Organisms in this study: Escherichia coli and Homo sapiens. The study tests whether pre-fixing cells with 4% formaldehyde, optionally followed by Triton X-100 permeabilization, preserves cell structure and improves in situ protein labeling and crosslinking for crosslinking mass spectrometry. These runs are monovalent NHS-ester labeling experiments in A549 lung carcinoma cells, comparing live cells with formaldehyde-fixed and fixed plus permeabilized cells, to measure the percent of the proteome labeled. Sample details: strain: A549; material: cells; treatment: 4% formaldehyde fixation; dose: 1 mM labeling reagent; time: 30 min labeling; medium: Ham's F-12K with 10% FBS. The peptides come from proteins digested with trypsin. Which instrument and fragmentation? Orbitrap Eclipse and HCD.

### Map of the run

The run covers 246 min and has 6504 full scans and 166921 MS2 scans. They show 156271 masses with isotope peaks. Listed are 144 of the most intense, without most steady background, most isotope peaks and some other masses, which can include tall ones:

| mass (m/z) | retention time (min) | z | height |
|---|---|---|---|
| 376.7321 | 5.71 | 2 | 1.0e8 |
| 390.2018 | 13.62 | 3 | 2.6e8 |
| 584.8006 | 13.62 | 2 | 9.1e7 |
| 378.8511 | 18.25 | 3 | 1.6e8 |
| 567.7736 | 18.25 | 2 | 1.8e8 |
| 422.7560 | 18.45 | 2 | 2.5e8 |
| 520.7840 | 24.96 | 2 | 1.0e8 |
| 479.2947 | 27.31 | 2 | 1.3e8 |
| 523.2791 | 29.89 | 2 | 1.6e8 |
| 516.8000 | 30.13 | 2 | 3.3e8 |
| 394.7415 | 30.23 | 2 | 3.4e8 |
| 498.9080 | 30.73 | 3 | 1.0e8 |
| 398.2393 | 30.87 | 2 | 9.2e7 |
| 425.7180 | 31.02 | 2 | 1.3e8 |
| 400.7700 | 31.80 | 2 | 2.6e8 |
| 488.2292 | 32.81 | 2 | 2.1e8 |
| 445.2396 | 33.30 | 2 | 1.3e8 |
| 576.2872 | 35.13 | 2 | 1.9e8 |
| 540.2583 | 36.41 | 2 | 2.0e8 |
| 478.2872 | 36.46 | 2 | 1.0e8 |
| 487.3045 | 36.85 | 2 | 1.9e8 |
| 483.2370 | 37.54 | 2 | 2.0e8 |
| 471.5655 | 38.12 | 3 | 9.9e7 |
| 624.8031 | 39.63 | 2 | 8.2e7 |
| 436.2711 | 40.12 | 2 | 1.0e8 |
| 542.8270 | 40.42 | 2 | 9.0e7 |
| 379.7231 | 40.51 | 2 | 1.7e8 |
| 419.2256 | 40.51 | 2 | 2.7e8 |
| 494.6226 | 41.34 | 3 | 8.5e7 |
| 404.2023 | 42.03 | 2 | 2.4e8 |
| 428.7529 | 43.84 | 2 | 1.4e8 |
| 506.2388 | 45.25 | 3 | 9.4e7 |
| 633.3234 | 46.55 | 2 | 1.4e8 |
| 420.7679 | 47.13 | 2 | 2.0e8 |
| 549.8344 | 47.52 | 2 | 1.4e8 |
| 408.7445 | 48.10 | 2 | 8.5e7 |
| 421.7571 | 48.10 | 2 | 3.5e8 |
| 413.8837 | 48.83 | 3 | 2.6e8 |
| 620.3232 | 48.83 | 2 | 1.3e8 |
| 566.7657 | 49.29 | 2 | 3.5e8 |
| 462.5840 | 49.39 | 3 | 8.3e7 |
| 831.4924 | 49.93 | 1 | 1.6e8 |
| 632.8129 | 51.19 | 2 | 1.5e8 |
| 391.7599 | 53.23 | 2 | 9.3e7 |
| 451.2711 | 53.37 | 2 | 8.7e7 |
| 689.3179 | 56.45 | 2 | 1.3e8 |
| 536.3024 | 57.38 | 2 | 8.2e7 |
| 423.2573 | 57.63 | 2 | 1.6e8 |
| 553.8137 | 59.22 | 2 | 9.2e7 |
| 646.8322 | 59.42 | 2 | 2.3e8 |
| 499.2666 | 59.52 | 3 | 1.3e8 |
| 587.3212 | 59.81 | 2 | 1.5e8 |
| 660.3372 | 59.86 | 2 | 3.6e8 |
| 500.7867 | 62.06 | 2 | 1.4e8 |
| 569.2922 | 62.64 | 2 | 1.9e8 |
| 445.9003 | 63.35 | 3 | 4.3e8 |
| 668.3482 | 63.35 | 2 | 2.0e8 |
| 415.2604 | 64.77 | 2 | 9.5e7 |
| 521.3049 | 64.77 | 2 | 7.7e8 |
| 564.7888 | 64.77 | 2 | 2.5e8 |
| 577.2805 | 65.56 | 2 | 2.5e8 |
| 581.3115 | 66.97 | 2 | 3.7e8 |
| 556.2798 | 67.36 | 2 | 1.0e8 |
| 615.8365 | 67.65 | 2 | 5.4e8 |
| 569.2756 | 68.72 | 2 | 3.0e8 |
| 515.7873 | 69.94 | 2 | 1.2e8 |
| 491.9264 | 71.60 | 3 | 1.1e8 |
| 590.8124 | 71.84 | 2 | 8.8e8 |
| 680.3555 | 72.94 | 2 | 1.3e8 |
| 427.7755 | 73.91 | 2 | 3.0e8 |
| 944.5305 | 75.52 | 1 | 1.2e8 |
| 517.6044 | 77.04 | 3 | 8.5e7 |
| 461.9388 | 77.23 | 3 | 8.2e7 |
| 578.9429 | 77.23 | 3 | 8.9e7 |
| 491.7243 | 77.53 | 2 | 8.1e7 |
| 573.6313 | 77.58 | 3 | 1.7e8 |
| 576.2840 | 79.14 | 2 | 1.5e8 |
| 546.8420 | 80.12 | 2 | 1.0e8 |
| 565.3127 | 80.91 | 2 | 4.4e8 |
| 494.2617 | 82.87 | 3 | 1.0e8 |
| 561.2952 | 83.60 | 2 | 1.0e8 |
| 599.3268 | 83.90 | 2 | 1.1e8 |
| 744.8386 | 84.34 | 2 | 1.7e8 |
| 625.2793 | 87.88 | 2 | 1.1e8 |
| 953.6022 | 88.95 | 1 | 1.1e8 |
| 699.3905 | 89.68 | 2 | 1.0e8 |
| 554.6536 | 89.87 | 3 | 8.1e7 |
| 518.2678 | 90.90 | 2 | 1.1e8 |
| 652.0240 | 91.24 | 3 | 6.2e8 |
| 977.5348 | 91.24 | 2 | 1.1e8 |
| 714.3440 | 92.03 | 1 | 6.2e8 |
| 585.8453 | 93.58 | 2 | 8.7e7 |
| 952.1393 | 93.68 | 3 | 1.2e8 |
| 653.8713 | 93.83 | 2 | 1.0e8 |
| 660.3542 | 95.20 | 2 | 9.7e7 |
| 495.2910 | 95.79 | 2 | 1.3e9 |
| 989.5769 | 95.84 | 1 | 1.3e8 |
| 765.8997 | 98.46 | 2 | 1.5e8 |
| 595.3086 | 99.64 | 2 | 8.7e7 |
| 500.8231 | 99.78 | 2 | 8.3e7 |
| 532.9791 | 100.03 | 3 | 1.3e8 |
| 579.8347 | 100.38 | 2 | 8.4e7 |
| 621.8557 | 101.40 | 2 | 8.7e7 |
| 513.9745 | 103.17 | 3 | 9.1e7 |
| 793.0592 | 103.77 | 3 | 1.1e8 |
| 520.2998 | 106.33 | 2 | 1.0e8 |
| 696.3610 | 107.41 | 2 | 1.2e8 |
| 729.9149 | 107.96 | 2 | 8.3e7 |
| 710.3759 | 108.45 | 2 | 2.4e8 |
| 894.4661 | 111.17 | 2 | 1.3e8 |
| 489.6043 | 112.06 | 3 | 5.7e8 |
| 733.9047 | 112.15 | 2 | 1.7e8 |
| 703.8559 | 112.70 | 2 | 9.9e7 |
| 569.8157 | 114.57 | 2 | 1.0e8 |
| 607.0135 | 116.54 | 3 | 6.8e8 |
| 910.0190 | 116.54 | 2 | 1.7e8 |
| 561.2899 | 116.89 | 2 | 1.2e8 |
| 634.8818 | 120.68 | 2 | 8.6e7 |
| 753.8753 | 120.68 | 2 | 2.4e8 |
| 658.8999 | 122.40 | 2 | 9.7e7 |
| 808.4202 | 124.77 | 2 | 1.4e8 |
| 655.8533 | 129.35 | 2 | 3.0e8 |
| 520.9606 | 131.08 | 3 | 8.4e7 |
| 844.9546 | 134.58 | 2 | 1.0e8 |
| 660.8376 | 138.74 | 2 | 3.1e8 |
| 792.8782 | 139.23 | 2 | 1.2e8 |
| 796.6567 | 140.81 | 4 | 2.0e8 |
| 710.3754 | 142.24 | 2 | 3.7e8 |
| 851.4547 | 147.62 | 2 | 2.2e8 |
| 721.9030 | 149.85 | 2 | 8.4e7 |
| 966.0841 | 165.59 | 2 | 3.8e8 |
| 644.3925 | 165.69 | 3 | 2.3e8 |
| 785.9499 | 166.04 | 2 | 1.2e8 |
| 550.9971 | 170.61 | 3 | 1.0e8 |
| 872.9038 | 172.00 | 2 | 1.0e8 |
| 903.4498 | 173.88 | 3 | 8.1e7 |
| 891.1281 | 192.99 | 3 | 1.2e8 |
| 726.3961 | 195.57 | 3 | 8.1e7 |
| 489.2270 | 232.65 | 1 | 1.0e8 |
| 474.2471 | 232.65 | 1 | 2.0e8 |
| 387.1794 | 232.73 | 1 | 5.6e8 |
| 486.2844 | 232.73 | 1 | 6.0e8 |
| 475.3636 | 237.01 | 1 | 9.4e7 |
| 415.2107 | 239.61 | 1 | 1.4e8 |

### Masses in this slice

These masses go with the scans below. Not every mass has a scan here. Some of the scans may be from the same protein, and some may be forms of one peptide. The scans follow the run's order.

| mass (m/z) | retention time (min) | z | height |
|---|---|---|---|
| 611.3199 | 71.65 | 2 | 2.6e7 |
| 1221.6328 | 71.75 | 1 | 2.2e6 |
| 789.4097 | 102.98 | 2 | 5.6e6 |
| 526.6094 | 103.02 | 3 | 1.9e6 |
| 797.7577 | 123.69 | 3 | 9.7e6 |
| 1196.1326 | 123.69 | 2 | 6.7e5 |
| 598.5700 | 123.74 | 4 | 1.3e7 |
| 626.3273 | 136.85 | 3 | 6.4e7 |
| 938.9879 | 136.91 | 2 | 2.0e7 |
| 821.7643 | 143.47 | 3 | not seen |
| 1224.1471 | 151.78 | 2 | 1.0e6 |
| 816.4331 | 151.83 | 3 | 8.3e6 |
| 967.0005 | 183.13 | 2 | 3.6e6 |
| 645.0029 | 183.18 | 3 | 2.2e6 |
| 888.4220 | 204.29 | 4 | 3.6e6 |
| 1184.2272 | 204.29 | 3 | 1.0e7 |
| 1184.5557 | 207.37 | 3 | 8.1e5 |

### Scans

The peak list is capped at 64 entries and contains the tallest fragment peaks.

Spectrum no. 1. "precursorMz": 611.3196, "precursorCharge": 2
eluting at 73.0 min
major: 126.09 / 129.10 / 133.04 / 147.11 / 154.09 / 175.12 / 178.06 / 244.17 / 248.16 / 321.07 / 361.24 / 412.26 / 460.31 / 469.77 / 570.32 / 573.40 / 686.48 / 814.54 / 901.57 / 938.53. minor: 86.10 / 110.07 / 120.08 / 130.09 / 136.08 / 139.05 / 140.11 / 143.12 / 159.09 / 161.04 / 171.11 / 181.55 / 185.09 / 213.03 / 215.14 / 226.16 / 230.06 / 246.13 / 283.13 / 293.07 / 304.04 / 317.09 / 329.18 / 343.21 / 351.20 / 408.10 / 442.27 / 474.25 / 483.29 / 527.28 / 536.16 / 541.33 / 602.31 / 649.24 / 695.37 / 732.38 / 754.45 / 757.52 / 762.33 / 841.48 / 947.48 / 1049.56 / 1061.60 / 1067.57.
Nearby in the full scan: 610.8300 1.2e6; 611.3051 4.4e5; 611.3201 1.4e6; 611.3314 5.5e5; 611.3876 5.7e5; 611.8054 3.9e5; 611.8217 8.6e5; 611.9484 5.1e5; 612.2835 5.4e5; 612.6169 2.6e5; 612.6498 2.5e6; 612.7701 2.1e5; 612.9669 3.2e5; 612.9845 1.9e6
Labelled peaks:
y1 +K: 147.11
y2 +T: 248.16
y3 +L: 361.24
y4 +V: 460.31
y5 +I: 573.40
y6 +I: 686.48
y7 +A: 757.52
y8 +G: 814.54
y9 +S: 901.57
y10 +C[Carbamidomethyl]: 1061.60
b2 +C[Carbamidomethyl]C[Carbamidomethyl]: 321.07
b3 +S: 408.10
b5 +GA: 536.16
b6 +I: 649.24
b7 +I: 762.33
y1-H2O: 129.10
y1-NH3: 130.09
a1: 133.04
a2: 293.07
prec-H2O 2+: 602.31
internal-SGAI: 329.18
Imm-L/I: 86.10
First choice: C[Carbamidomethyl]C[Carbamidomethyl]SGAIIVLTK
Confidence: high, 99%
Close rivals: nothing close
From: Pyruvate kinase PKM (PKM, P14618)

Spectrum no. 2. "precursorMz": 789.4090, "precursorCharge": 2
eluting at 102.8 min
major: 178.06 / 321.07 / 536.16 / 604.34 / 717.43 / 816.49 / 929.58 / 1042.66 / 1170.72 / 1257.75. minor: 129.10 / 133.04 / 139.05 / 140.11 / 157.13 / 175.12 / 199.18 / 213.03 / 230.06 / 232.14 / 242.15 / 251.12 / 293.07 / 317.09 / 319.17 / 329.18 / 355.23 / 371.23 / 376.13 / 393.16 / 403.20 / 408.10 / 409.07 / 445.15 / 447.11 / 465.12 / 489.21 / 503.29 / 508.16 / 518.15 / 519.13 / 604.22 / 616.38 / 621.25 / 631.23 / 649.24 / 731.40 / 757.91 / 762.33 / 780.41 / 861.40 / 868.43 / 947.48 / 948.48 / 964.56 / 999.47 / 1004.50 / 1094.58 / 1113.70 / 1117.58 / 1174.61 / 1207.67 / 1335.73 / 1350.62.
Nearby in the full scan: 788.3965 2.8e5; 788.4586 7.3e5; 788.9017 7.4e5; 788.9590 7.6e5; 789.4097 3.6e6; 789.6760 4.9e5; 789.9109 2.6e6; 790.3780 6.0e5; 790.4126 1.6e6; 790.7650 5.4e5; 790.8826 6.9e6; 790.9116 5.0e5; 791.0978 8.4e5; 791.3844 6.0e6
Against scan 1, this peptide measures about 356.18 Da heavier. Shared peaks include that scan's b2, b3, b5, b6 and b7. Shifted by that mass: scan 1's y1 to 503.29 (y4 here), y2 to 604.34 (y5 here), y3 to 717.43 (y6 here), y4 to 816.49 (y7 here), y5 to 929.58 (y8 here).
Labelled peaks:
y1 +R: 175.12
y2 +G: 232.14
y3 +S: 319.17
y4 +K[Propionyl]: 503.29
y5 +T: 604.34
y6 +L: 717.43
y7 +V: 816.49
y8 +I: 929.58
y9 +I: 1042.66
y10 +A: 1113.70
y11 +G: 1170.72
y12 +S: 1257.75
b2 +C[Carbamidomethyl]C[Carbamidomethyl]: 321.07
b3 +S: 408.10
b4 +G: 465.12
b5 +A: 536.16
b6 +I: 649.24
b7 +I: 762.33
b8 +V: 861.40
b4-H2O: 447.11
b5-H2O: 518.15
b6-H2O: 631.23
a1: 133.04
a2: 293.07
a5: 508.16
a6: 621.25
prec-H2O 2+: 780.41
internal-GAI: 242.15
internal-K[Propionyl]SG: 329.18
internal-GAII: 355.23
internal-C[Carbamidomethyl]SGA: 376.13
First choice: C[Carbamidomethyl]C[Carbamidomethyl]SGAIIVLTK[Propionyl]SGR
Confidence: fairly high, 90%
Close rivals: nothing close
From: Pyruvate kinase PKM (PKM, P14618)

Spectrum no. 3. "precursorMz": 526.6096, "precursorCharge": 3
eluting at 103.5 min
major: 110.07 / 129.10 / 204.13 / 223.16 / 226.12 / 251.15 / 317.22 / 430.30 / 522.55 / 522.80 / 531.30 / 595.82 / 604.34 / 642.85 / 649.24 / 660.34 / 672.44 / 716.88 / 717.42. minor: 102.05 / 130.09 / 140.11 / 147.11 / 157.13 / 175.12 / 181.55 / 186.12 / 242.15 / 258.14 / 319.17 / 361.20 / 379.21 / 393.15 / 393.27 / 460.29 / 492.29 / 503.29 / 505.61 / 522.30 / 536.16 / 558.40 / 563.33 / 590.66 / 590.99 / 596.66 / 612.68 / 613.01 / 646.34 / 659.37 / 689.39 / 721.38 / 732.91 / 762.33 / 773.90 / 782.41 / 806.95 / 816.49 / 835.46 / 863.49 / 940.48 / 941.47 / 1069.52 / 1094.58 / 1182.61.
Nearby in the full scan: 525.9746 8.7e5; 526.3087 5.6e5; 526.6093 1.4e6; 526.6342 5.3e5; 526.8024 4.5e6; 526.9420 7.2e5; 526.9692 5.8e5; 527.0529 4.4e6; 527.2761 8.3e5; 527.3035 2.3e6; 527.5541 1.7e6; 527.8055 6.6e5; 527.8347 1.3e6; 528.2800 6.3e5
Labelled peaks:
y1 +R: 175.12
y3 +SG: 319.17
y4 +K[Propionyl]: 503.29
y5 +T: 604.34
y6 +L: 717.42
y7 +V: 816.49
b5: 536.16
b6 +I: 649.24
b7 +I: 762.33
First choice: C[Carbamidomethyl]C[Carbamidomethyl]SGAIIVLTK[Propionyl]SGR
Confidence: low, 40%
Close rivals: nothing close
From: Pyruvate kinase PKM (PKM, P14618), if the peptide is right

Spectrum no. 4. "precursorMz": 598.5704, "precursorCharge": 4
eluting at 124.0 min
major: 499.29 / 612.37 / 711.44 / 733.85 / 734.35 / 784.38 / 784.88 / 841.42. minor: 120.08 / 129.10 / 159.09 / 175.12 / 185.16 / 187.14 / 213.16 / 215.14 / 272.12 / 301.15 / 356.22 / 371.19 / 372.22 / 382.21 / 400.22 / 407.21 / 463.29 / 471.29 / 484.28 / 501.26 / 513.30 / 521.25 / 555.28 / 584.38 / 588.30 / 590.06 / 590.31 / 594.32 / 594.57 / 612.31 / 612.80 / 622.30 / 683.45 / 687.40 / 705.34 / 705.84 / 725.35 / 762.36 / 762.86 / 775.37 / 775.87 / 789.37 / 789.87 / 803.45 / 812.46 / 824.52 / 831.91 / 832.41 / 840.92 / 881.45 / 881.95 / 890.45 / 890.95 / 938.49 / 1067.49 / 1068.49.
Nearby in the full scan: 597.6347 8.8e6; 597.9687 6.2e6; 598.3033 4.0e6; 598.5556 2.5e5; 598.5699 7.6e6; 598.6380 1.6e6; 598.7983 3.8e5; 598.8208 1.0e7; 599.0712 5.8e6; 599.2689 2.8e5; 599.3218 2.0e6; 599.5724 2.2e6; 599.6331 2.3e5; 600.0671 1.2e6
Labelled peaks:
y1 +R: 175.12
y3 +TM: 407.21
y4 +N: 521.25
y5 +T: 622.30
y10: 1067.49
y12 2+ +WR: 705.34
y13 2+ +G: 733.85
y14 2+ +T: 784.38
y15 2+ +L: 840.92
y16 2+ +V: 890.45
b3 +KGD: 301.15
b4 +V: 400.22
b5 +V: 499.29
b6 +I: 612.37
b7 +V: 711.44
b7 2+: 356.22
b8 +L: 824.52
b9 2+ +T: 463.29
y14-H2O 2+: 775.37
y15-H2O 2+: 831.91
y16-H2O 2+: 881.45
y17-NH3 2+: 938.49
b4-H2O: 382.21
b16-NH3 2+: 803.45
a4: 372.22
a5: 471.29
a6: 584.38
a7: 683.45
prec-NH3 4+: 594.32
internal-VI-CO: 185.16
internal-LT-CO: 187.14
internal-VI: 213.16
internal-LT: 215.14
internal-GDV: 272.12
internal-GDVV: 371.19
internal-TGWR: 501.26
Imm-F: 120.08
Imm-W: 159.09
prec-NH3 4+ isotope: 594.57
y10 isotope: 1068.49
First choice: KGDVVIVLTGWRPGSGFTNTMR
Confidence: high, 99%
Close rivals: nothing close
From: Pyruvate kinase PKM (PKM, P14618)

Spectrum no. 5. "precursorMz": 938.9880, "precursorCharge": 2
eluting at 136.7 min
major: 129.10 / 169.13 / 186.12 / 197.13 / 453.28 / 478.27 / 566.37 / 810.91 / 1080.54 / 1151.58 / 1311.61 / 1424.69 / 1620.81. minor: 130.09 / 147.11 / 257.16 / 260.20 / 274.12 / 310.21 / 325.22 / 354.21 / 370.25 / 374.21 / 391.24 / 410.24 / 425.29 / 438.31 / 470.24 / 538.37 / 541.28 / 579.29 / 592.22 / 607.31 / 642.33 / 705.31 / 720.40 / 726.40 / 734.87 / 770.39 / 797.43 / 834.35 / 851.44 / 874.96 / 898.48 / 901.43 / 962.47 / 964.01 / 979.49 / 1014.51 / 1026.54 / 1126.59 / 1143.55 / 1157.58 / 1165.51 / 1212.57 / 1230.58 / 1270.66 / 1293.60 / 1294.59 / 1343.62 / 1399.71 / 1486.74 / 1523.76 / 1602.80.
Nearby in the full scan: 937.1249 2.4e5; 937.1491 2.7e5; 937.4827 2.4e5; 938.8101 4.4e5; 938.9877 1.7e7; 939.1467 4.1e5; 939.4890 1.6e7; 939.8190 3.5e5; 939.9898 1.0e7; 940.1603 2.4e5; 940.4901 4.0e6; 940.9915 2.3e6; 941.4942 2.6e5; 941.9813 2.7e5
Labelled peaks:
y1 +K: 147.11
y2 +I: 260.20
y3 +M: 391.24
y4 +S: 478.27
y5 +E: 607.31
y6 +L: 720.40
y7 +M: 851.44
y8 +Q: 979.49
y9 +T: 1080.54
y10 +A: 1151.58
y11 +C[Carbamidomethyl]: 1311.61
y12 +I: 1424.69
y13 +V: 1523.76
y14 +P: 1620.81
y14 2+: 810.91
y15 2+ +K: 874.96
b3 +AGK: 257.16
b4 +P: 354.21
b5 +V: 453.28
b6 +I: 566.37
b7 +C[Carbamidomethyl]: 726.40
b8 +A: 797.43
b9 +T: 898.48
b10 +Q: 1026.54
b11 +M: 1157.58
b11 2+: 579.29
b12 +L: 1270.66
b13 +E: 1399.71
b14 +S: 1486.74
y1-H2O: 129.10
y1-NH3: 130.09
y3-NH3: 374.21
y8-NH3: 962.47
y11-H2O: 1293.60
y11-NH3: 1294.59
y14-H2O: 1602.80
b14-H2O 2+: 734.87
a5: 425.29
a6: 538.37
internal-PV-CO: 169.13
internal-GK: 186.12
internal-PV: 197.13
internal-IC[Carbamidomethyl]: 274.12
internal-PVI: 310.21
internal-KPV: 325.22
internal-KPVI: 438.31
internal-PVIC[Carbamidomethyl]: 470.24
internal-PVIC[Carbamidomethyl]A: 541.28
internal-PVIC[Carbamidomethyl]AT: 642.33
First choice: AGKPVIC[Carbamidomethyl]ATQMLESMIK
Confidence: high, 99%
Close rivals: nothing close
From: Pyruvate kinase PKM (PKM, P14618)

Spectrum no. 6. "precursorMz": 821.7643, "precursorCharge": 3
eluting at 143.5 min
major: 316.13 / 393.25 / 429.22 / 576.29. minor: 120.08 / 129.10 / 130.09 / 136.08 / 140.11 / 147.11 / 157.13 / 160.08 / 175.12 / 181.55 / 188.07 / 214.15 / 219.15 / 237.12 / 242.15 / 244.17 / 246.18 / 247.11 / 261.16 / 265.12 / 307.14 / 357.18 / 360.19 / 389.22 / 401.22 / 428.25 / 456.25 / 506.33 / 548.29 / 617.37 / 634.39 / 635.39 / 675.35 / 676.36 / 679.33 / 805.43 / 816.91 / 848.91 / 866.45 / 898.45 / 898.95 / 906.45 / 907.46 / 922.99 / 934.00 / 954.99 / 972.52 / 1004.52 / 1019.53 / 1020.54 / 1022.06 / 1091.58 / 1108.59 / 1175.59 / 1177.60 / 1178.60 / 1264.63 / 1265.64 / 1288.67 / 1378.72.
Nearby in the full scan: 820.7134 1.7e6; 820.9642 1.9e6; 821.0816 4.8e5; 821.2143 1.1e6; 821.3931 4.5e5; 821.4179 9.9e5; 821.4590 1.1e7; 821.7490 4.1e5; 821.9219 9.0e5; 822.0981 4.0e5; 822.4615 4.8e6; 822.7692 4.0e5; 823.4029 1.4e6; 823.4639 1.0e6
Labelled peaks:
y1 +R: 175.12
y15 2+: 848.91
y16 2+ +V: 898.45
y17 2+ +I: 954.99
y18 2+ +V: 1004.52
b2 +K[Propionyl]G: 242.15
b3 +D: 357.18
b4 +V: 456.25
y11-CH4SO: 1175.59
y15-CH4SO 2+: 816.91
y16-CH4SO 2+: 866.45
y17-CH4SO 2+: 922.99
y18-CH4SO 2+: 972.52
a1: 157.13
a2: 214.15
a4: 428.25
Imm-F: 120.08
y16 2+ isotope: 898.95
First choice: K[Propionyl]GDVVIVLTGWRPGSGFTNTM[Oxidation]R
Confidence: low, 40%
Close rivals: nothing close
From: Pyruvate kinase PKM (PKM, P14618), if the peptide is right

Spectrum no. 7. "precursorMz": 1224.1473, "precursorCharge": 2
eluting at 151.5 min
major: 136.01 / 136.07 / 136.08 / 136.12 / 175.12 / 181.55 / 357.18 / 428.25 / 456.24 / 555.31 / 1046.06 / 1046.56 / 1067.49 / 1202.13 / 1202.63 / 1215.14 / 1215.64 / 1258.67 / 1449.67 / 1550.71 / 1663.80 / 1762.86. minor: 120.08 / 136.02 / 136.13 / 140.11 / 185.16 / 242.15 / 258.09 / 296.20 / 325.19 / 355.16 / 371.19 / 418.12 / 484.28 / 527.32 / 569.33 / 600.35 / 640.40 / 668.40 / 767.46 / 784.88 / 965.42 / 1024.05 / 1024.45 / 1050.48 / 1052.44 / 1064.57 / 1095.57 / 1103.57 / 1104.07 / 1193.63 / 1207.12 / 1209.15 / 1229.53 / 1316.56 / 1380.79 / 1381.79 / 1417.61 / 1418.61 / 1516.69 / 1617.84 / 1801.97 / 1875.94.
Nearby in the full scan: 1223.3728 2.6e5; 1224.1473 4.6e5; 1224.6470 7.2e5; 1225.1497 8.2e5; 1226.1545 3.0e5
Labelled peaks:
y1 +R: 175.12
y10: 1067.49
y19 2+: 1046.06
y20 2+ +D: 1103.57
b2 +K[Propionyl]G: 242.15
b3 +D: 357.18
b4 +V: 456.24
b5 +V: 555.31
b6 +I: 668.40
b7 +V: 767.46
b12: 1380.79
y13-NH3: 1449.67
y14-NH3: 1550.71
y15-NH3: 1663.80
y16-NH3: 1762.86
y17-NH3: 1875.94
a4: 428.25
a5: 527.32
a6: 640.40
prec-H2O 2+: 1215.14
prec-NH3 2+: 1215.64
internal-GDVV: 371.19
Imm-F: 120.08
y19 2+ isotope: 1046.56
y20 2+ isotope: 1104.07
b12 isotope: 1381.79
First choice: K[Propionyl]GDVVIVLTGWRPGSGFTNTMR
Confidence: low, 40%
Close rivals: nothing close
From: Pyruvate kinase PKM (PKM, P14618), if the peptide is right

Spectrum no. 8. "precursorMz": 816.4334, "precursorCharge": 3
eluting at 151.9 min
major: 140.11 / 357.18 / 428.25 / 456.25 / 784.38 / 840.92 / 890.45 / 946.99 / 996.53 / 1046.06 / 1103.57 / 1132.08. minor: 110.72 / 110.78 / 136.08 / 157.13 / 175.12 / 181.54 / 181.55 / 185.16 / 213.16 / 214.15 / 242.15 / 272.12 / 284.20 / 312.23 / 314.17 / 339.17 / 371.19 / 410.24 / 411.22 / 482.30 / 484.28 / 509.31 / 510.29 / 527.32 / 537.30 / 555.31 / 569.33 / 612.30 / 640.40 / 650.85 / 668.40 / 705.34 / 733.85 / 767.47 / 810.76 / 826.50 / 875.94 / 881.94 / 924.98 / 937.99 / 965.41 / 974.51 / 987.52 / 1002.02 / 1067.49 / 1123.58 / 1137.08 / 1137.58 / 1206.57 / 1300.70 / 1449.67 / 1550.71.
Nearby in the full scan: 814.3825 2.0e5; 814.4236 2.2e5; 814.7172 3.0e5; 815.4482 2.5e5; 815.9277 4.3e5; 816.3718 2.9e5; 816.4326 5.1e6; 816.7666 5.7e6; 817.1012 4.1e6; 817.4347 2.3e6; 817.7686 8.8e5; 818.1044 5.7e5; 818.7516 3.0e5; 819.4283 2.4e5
Relative to scan 4, this peptide measures about 56.03 Da heavier. The peaks in common include scan 4's y1, y10, y12 2+, y13 2+, y14 2+, y15 2+ and y16 2+. Shifted by that mass: that scan's b3 to 357.18, b4 to 456.25, b5 to 555.31, b6 to 668.40, b7 to 767.47.
Labelled peaks:
y1 +R: 175.12
y10: 1067.49
y11 2+ +R: 612.30
y12 2+ +W: 705.34
y13 2+ +G: 733.85
y14 2+ +T: 784.38
y15 2+ +L: 840.92
y16 2+ +V: 890.45
y17 2+ +I: 946.99
y18 2+ +V: 996.53
y19 2+ +V: 1046.06
y20 2+ +D: 1103.57
y21 2+ +G: 1132.08
b2 +K[Propionyl]G: 242.15
b3 +D: 357.18
b4 +V: 456.25
b5 +V: 555.31
b6 +I: 668.40
b7 +V: 767.47
b21 2+: 1137.08
y11-NH3: 1206.57
y13-NH3: 1449.67
y14-NH3: 1550.71
y16-NH3 2+: 881.94
y17-H2O 2+: 937.99
y18-H2O 2+: 987.52
y21-NH3 2+: 1123.58
b3-H2O: 339.17
b5-H2O: 537.30
b9-H2O 2+: 482.30
a1: 157.13
a2: 214.15
a4: 428.25
a5: 527.32
a6: 640.40
prec-NH3 3+: 810.76
internal-VI-CO: 185.16
internal-VI: 213.16
internal-GDV: 272.12
internal-VVI: 312.23
internal-DVV: 314.17
internal-GDVV: 371.19
b21 2+ isotope: 1137.58
First choice: K[Propionyl]GDVVIVLTGWRPGSGFTNTMR
Confidence: fairly high, 90%
Close rivals: nothing close
From: Pyruvate kinase PKM (PKM, P14618)

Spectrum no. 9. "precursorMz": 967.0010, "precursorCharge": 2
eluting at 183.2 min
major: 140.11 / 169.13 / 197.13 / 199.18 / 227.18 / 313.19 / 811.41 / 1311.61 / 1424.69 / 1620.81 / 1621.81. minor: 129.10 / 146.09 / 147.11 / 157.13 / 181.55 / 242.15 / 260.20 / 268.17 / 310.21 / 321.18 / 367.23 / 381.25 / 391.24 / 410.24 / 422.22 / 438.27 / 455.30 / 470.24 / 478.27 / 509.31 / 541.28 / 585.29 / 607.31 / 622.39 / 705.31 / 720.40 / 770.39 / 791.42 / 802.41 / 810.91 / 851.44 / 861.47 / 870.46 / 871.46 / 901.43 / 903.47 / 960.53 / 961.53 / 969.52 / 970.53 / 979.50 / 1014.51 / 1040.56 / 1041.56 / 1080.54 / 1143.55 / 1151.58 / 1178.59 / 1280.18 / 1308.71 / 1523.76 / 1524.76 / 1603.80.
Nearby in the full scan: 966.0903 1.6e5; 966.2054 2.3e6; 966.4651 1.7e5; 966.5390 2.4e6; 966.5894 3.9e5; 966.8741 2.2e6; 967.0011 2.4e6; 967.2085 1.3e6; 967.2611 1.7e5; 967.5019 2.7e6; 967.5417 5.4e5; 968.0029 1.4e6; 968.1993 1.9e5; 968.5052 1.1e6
Relative to scan 5, the neutral mass is about 56.03 Da heavier. Shared peaks include that scan's y8, y9, y10, y11, y12, y13, y14 and y14 2+. Moved by the same mass: that scan's b3 to 313.19, b4 to 410.24, b5 to 509.31, b6 to 622.39.
Labelled peaks:
y1 +K: 147.11
y2 +I: 260.20
y3 +M: 391.24
y4 +S: 478.27
y5 +E: 607.31
y6 +L: 720.40
y7 +M: 851.44
y8 +Q: 979.50
y9 +T: 1080.54
y10 +A: 1151.58
y11 +C[Carbamidomethyl]: 1311.61
y12 +I: 1424.69
y13 +V: 1523.76
y14 +P: 1620.81
y14 2+: 810.91
b3 +AGK[Propionyl]: 313.19
b4 +P: 410.24
b5 +V: 509.31
b6 +I: 622.39
y1-H2O: 129.10
y14-NH3: 1603.80
b14-H2O: 1524.76
internal-PV-CO: 169.13
internal-PV: 197.13
internal-GK[Propionyl]: 242.15
internal-PVI: 310.21
internal-K[Propionyl]PV: 381.25
internal-GK[Propionyl]PV: 438.27
internal-PVIC[Carbamidomethyl]: 470.24
internal-PVIC[Carbamidomethyl]A: 541.28
y14 2+ isotope: 811.41
y14 isotope: 1621.81
First choice: AGK[Propionyl]PVIC[Carbamidomethyl]ATQMLESMIK
Confidence: fairly high, 90%
Close rivals: nothing close
From: Pyruvate kinase PKM (PKM, P14618)

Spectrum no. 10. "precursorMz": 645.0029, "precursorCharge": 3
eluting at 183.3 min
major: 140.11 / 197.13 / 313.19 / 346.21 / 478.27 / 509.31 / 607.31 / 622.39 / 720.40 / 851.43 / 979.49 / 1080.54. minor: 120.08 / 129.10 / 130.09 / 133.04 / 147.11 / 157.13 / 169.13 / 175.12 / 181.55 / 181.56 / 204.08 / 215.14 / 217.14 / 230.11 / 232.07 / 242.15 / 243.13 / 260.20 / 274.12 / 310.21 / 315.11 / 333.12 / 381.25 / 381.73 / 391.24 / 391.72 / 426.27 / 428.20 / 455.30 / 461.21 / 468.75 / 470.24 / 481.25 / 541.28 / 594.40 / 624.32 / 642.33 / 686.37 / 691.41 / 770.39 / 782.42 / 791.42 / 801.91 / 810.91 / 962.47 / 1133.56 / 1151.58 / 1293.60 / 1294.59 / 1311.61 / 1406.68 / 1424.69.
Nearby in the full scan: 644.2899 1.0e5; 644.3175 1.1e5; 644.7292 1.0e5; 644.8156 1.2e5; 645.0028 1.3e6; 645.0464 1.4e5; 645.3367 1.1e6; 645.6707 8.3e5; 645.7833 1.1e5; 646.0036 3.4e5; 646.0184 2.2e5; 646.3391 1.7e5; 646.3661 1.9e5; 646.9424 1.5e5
Same neutral mass as scan 9, at another charge and at about the same time. Recurring here: scan 9's y6, y7, y8, y9, y10, y11, y12 and y14 2+.
Labelled peaks:
y1 +K: 147.11
y2 +I: 260.20
y3 +M: 391.24
y4 +S: 478.27
y5 +E: 607.31
y6 +L: 720.40
y7 +M: 851.43
y8 +Q: 979.49
y9 +T: 1080.54
y10 +A: 1151.58
y11 +C[Carbamidomethyl]: 1311.61
y12 +I: 1424.69
y14 2+ +PV: 810.91
b3 +AGK[Propionyl]: 313.19
b5 +PV: 509.31
b6 +I: 622.39
b7 +C[Carbamidomethyl]: 782.42
b7 2+: 391.72
y1-H2O: 129.10
y1-NH3: 130.09
y8-NH3: 962.47
y8-H2O 2+: 481.25
y10-H2O: 1133.56
y11-H2O: 1293.60
y11-NH3: 1294.59
y12-H2O: 1406.68
y14-H2O 2+: 801.91
b9-H2O 2+: 468.75
a6: 594.40
internal-PV-CO: 169.13
internal-PV: 197.13
internal-C[Carbamidomethyl]A-CO: 204.08
internal-LE-CO: 215.14
internal-TQ: 230.11
internal-C[Carbamidomethyl]A: 232.07
internal-GK[Propionyl]: 242.15
internal-LE: 243.13
internal-IC[Carbamidomethyl]: 274.12
internal-PVI: 310.21
internal-C[Carbamidomethyl]AT-H2O: 315.11
internal-C[Carbamidomethyl]AT: 333.12
internal-K[Propionyl]PV: 381.25
internal-MLES: 461.21
internal-PVIC[Carbamidomethyl]: 470.24
internal-PVIC[Carbamidomethyl]A: 541.28
internal-PVIC[Carbamidomethyl]AT: 642.33
Imm-C(cam): 133.04
First choice: AGK[Propionyl]PVIC[Carbamidomethyl]ATQMLESMIK
Confidence: fairly high, 90%
Close rivals: nothing close
From: Pyruvate kinase PKM (PKM, P14618)

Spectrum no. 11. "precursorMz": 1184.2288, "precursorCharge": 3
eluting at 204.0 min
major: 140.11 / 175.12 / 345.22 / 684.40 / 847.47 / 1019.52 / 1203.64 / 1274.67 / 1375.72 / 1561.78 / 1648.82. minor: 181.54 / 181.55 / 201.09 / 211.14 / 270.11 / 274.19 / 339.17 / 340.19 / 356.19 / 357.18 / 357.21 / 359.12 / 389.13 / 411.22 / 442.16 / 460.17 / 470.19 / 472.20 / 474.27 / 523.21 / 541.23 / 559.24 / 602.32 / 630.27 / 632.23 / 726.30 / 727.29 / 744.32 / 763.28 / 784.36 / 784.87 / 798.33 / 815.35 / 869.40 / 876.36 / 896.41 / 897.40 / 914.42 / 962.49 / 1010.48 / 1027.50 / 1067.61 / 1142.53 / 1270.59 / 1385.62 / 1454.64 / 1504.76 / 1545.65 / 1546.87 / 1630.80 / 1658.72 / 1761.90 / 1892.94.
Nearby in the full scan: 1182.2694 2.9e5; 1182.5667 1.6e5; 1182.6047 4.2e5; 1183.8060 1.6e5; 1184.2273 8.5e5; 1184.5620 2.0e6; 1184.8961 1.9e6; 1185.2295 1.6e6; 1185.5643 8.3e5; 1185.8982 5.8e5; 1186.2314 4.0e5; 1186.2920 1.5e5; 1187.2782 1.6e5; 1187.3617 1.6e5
Labelled peaks:
y1 +R: 175.12
y2 +V: 274.19
y3 +A: 345.22
y4 +E: 474.27
y6 +PL: 684.40
y7 +Y: 847.47
y8 +D: 962.49
y9 +G: 1019.52
y10 +K[Propionyl]: 1203.64
y10 2+: 602.32
y11 +A: 1274.67
y12 +T: 1375.72
y13 +E: 1504.76
y14 +G: 1561.78
y15 +S: 1648.82
y16 +L: 1761.90
y17 +M: 1892.94
b2 +AE: 201.09
b5 +GSD: 460.17
b6 +V: 559.24
b7 +A: 630.27
b8 +N: 744.32
b9 +A: 815.35
b10 +V: 914.42
b11 +L: 1027.50
b12 +D: 1142.53
b14 +GA: 1270.59
b15 +D: 1385.62
b16 +C[Carbamidomethyl]: 1545.65
b17 +I: 1658.72
y15-H2O: 1630.80
b5-H2O: 442.16
b6-H2O: 541.23
b8-H2O: 726.30
b8-NH3: 727.29
b9-NH3: 798.33
b10-H2O: 896.41
b10-NH3: 897.40
b11-NH3: 1010.48
internal-PL: 211.14
internal-PLE: 340.19
internal-VANA: 356.19
internal-K[Propionyl]GD: 357.18
internal-TAK[Propionyl]: 357.21
internal-DGAD: 359.12
internal-EGSD: 389.13
internal-PLEA: 411.22
First choice: AEGSDVANAVLDGADC[Carbamidomethyl]IMLSGETAK[Propionyl]GDYPLEAVR
Confidence: fairly high, 90%
Close rivals: nothing close
From: Pyruvate kinase PKM (PKM, P14618)

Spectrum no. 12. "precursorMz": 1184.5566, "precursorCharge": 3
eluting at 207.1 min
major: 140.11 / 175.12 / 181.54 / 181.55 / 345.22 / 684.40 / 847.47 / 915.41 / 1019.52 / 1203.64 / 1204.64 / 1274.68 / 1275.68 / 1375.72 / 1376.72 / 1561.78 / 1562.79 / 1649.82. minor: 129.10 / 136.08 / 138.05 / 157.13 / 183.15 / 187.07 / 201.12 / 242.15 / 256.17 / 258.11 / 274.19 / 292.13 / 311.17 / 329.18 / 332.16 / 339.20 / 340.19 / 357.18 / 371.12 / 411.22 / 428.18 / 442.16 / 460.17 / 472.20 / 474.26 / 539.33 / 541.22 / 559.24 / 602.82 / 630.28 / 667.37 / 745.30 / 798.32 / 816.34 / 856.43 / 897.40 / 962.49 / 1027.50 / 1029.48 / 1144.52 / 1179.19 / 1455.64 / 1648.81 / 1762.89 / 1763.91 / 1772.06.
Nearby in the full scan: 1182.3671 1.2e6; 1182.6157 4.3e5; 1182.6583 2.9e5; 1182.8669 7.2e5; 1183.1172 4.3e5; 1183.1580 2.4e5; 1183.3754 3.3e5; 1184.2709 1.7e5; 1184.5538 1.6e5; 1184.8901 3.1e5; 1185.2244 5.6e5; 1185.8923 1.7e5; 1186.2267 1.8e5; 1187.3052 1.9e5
Relative to scan 11, the neutral mass is about 0.98 Da heavier. Recurring here: that scan's y1, y2, y3, y4, y6, y7, y8 and y9. Shifted by that mass, divided by the ion's charge: scan 11's y10 to 1204.64, y10 2+ to 602.82, y11 to 1275.68, y12 to 1376.72, y14 to 1562.79.
Labelled peaks:
y1 +R: 175.12
y2 +V: 274.19
y3 +A: 345.22
y4 +E: 474.26
y6 +PL: 684.40
y7 +Y: 847.47
y8 +D: 962.49
y9 +G: 1019.52
y10 +K[Carbamidomethyl]: 1204.64
y10 2+: 602.82
y11 +A: 1275.68
y12 +T: 1376.72
y14 +GE: 1562.79
y15 +S: 1649.82
y16 +L: 1762.89
b3 +AEG: 258.11
b5 +SD: 460.17
b6 +V: 559.24
b7 +A: 630.28
b11: 1027.50
y6-NH3: 667.37
b5-H2O: 442.16
b6-H2O: 541.22
b9-NH3: 798.32
b10-NH3: 897.40
internal-EG: 187.07
internal-LS: 201.12
internal-MLS: 332.16
internal-PLE: 340.19
internal-LDGA: 357.18
internal-PLEA: 411.22
Imm-Y: 136.08
y16 isotope: 1763.91
First choice: AEGSDVANAVLDGADC[Carbamidomethyl]IMLSGETAK[Carbamidomethyl]GDYPLEAVR
Confidence: fairly high, 90%
Close rivals: nothing close
From: Pyruvate kinase PKM (PKM, P14618)

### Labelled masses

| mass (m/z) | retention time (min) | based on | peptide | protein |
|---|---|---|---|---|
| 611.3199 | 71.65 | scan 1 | C[Carbamidomethyl]C[Carbamidomethyl]SGAIIVLTK | PKM |
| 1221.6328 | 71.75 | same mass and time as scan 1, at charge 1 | C[Carbamidomethyl]C[Carbamidomethyl]SGAIIVLTK | PKM |
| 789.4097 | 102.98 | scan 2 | C[Carbamidomethyl]C[Carbamidomethyl]SGAIIVLTK[Propionyl]SGR | PKM |
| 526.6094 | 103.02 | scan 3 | C[Carbamidomethyl]C[Carbamidomethyl]SGAIIVLTK[Propionyl]SGR (only a guess) | PKM, if the peptide is right |
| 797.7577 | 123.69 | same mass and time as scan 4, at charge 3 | KGDVVIVLTGWRPGSGFTNTMR | PKM |
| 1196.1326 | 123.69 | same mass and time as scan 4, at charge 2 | KGDVVIVLTGWRPGSGFTNTMR | PKM |
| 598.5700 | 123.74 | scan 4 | KGDVVIVLTGWRPGSGFTNTMR | PKM |
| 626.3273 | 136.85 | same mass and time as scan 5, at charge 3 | AGKPVIC[Carbamidomethyl]ATQMLESMIK | PKM |
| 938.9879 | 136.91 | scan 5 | AGKPVIC[Carbamidomethyl]ATQMLESMIK | PKM |
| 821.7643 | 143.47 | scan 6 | K[Propionyl]GDVVIVLTGWRPGSGFTNTM[Oxidation]R (only a guess) | PKM, if the peptide is right |
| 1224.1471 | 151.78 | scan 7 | K[Propionyl]GDVVIVLTGWRPGSGFTNTMR (only a guess) | PKM, if the peptide is right |
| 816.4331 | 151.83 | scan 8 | K[Propionyl]GDVVIVLTGWRPGSGFTNTMR | PKM |
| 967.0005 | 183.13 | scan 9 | AGK[Propionyl]PVIC[Carbamidomethyl]ATQMLESMIK | PKM |
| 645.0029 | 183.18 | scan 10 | AGK[Propionyl]PVIC[Carbamidomethyl]ATQMLESMIK | PKM |
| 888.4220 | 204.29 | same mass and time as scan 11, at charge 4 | AEGSDVANAVLDGADC[Carbamidomethyl]IMLSGETAK[Propionyl]GDYPLEAVR | PKM |
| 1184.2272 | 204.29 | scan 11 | AEGSDVANAVLDGADC[Carbamidomethyl]IMLSGETAK[Propionyl]GDYPLEAVR | PKM |
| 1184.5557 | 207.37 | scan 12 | AEGSDVANAVLDGADC[Carbamidomethyl]IMLSGETAK[Carbamidomethyl]GDYPLEAVR | PKM |

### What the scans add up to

- Scans 1, 2, 4, 5, 8, 9, 10, 11 and 12: 5 peptides of Pyruvate kinase PKM (PKM, P14618). These scans cover residues 320-336, 343-376, 423-436 and 505-526 of its 531 residues. Scans 3, 6 and 7 may belong here too.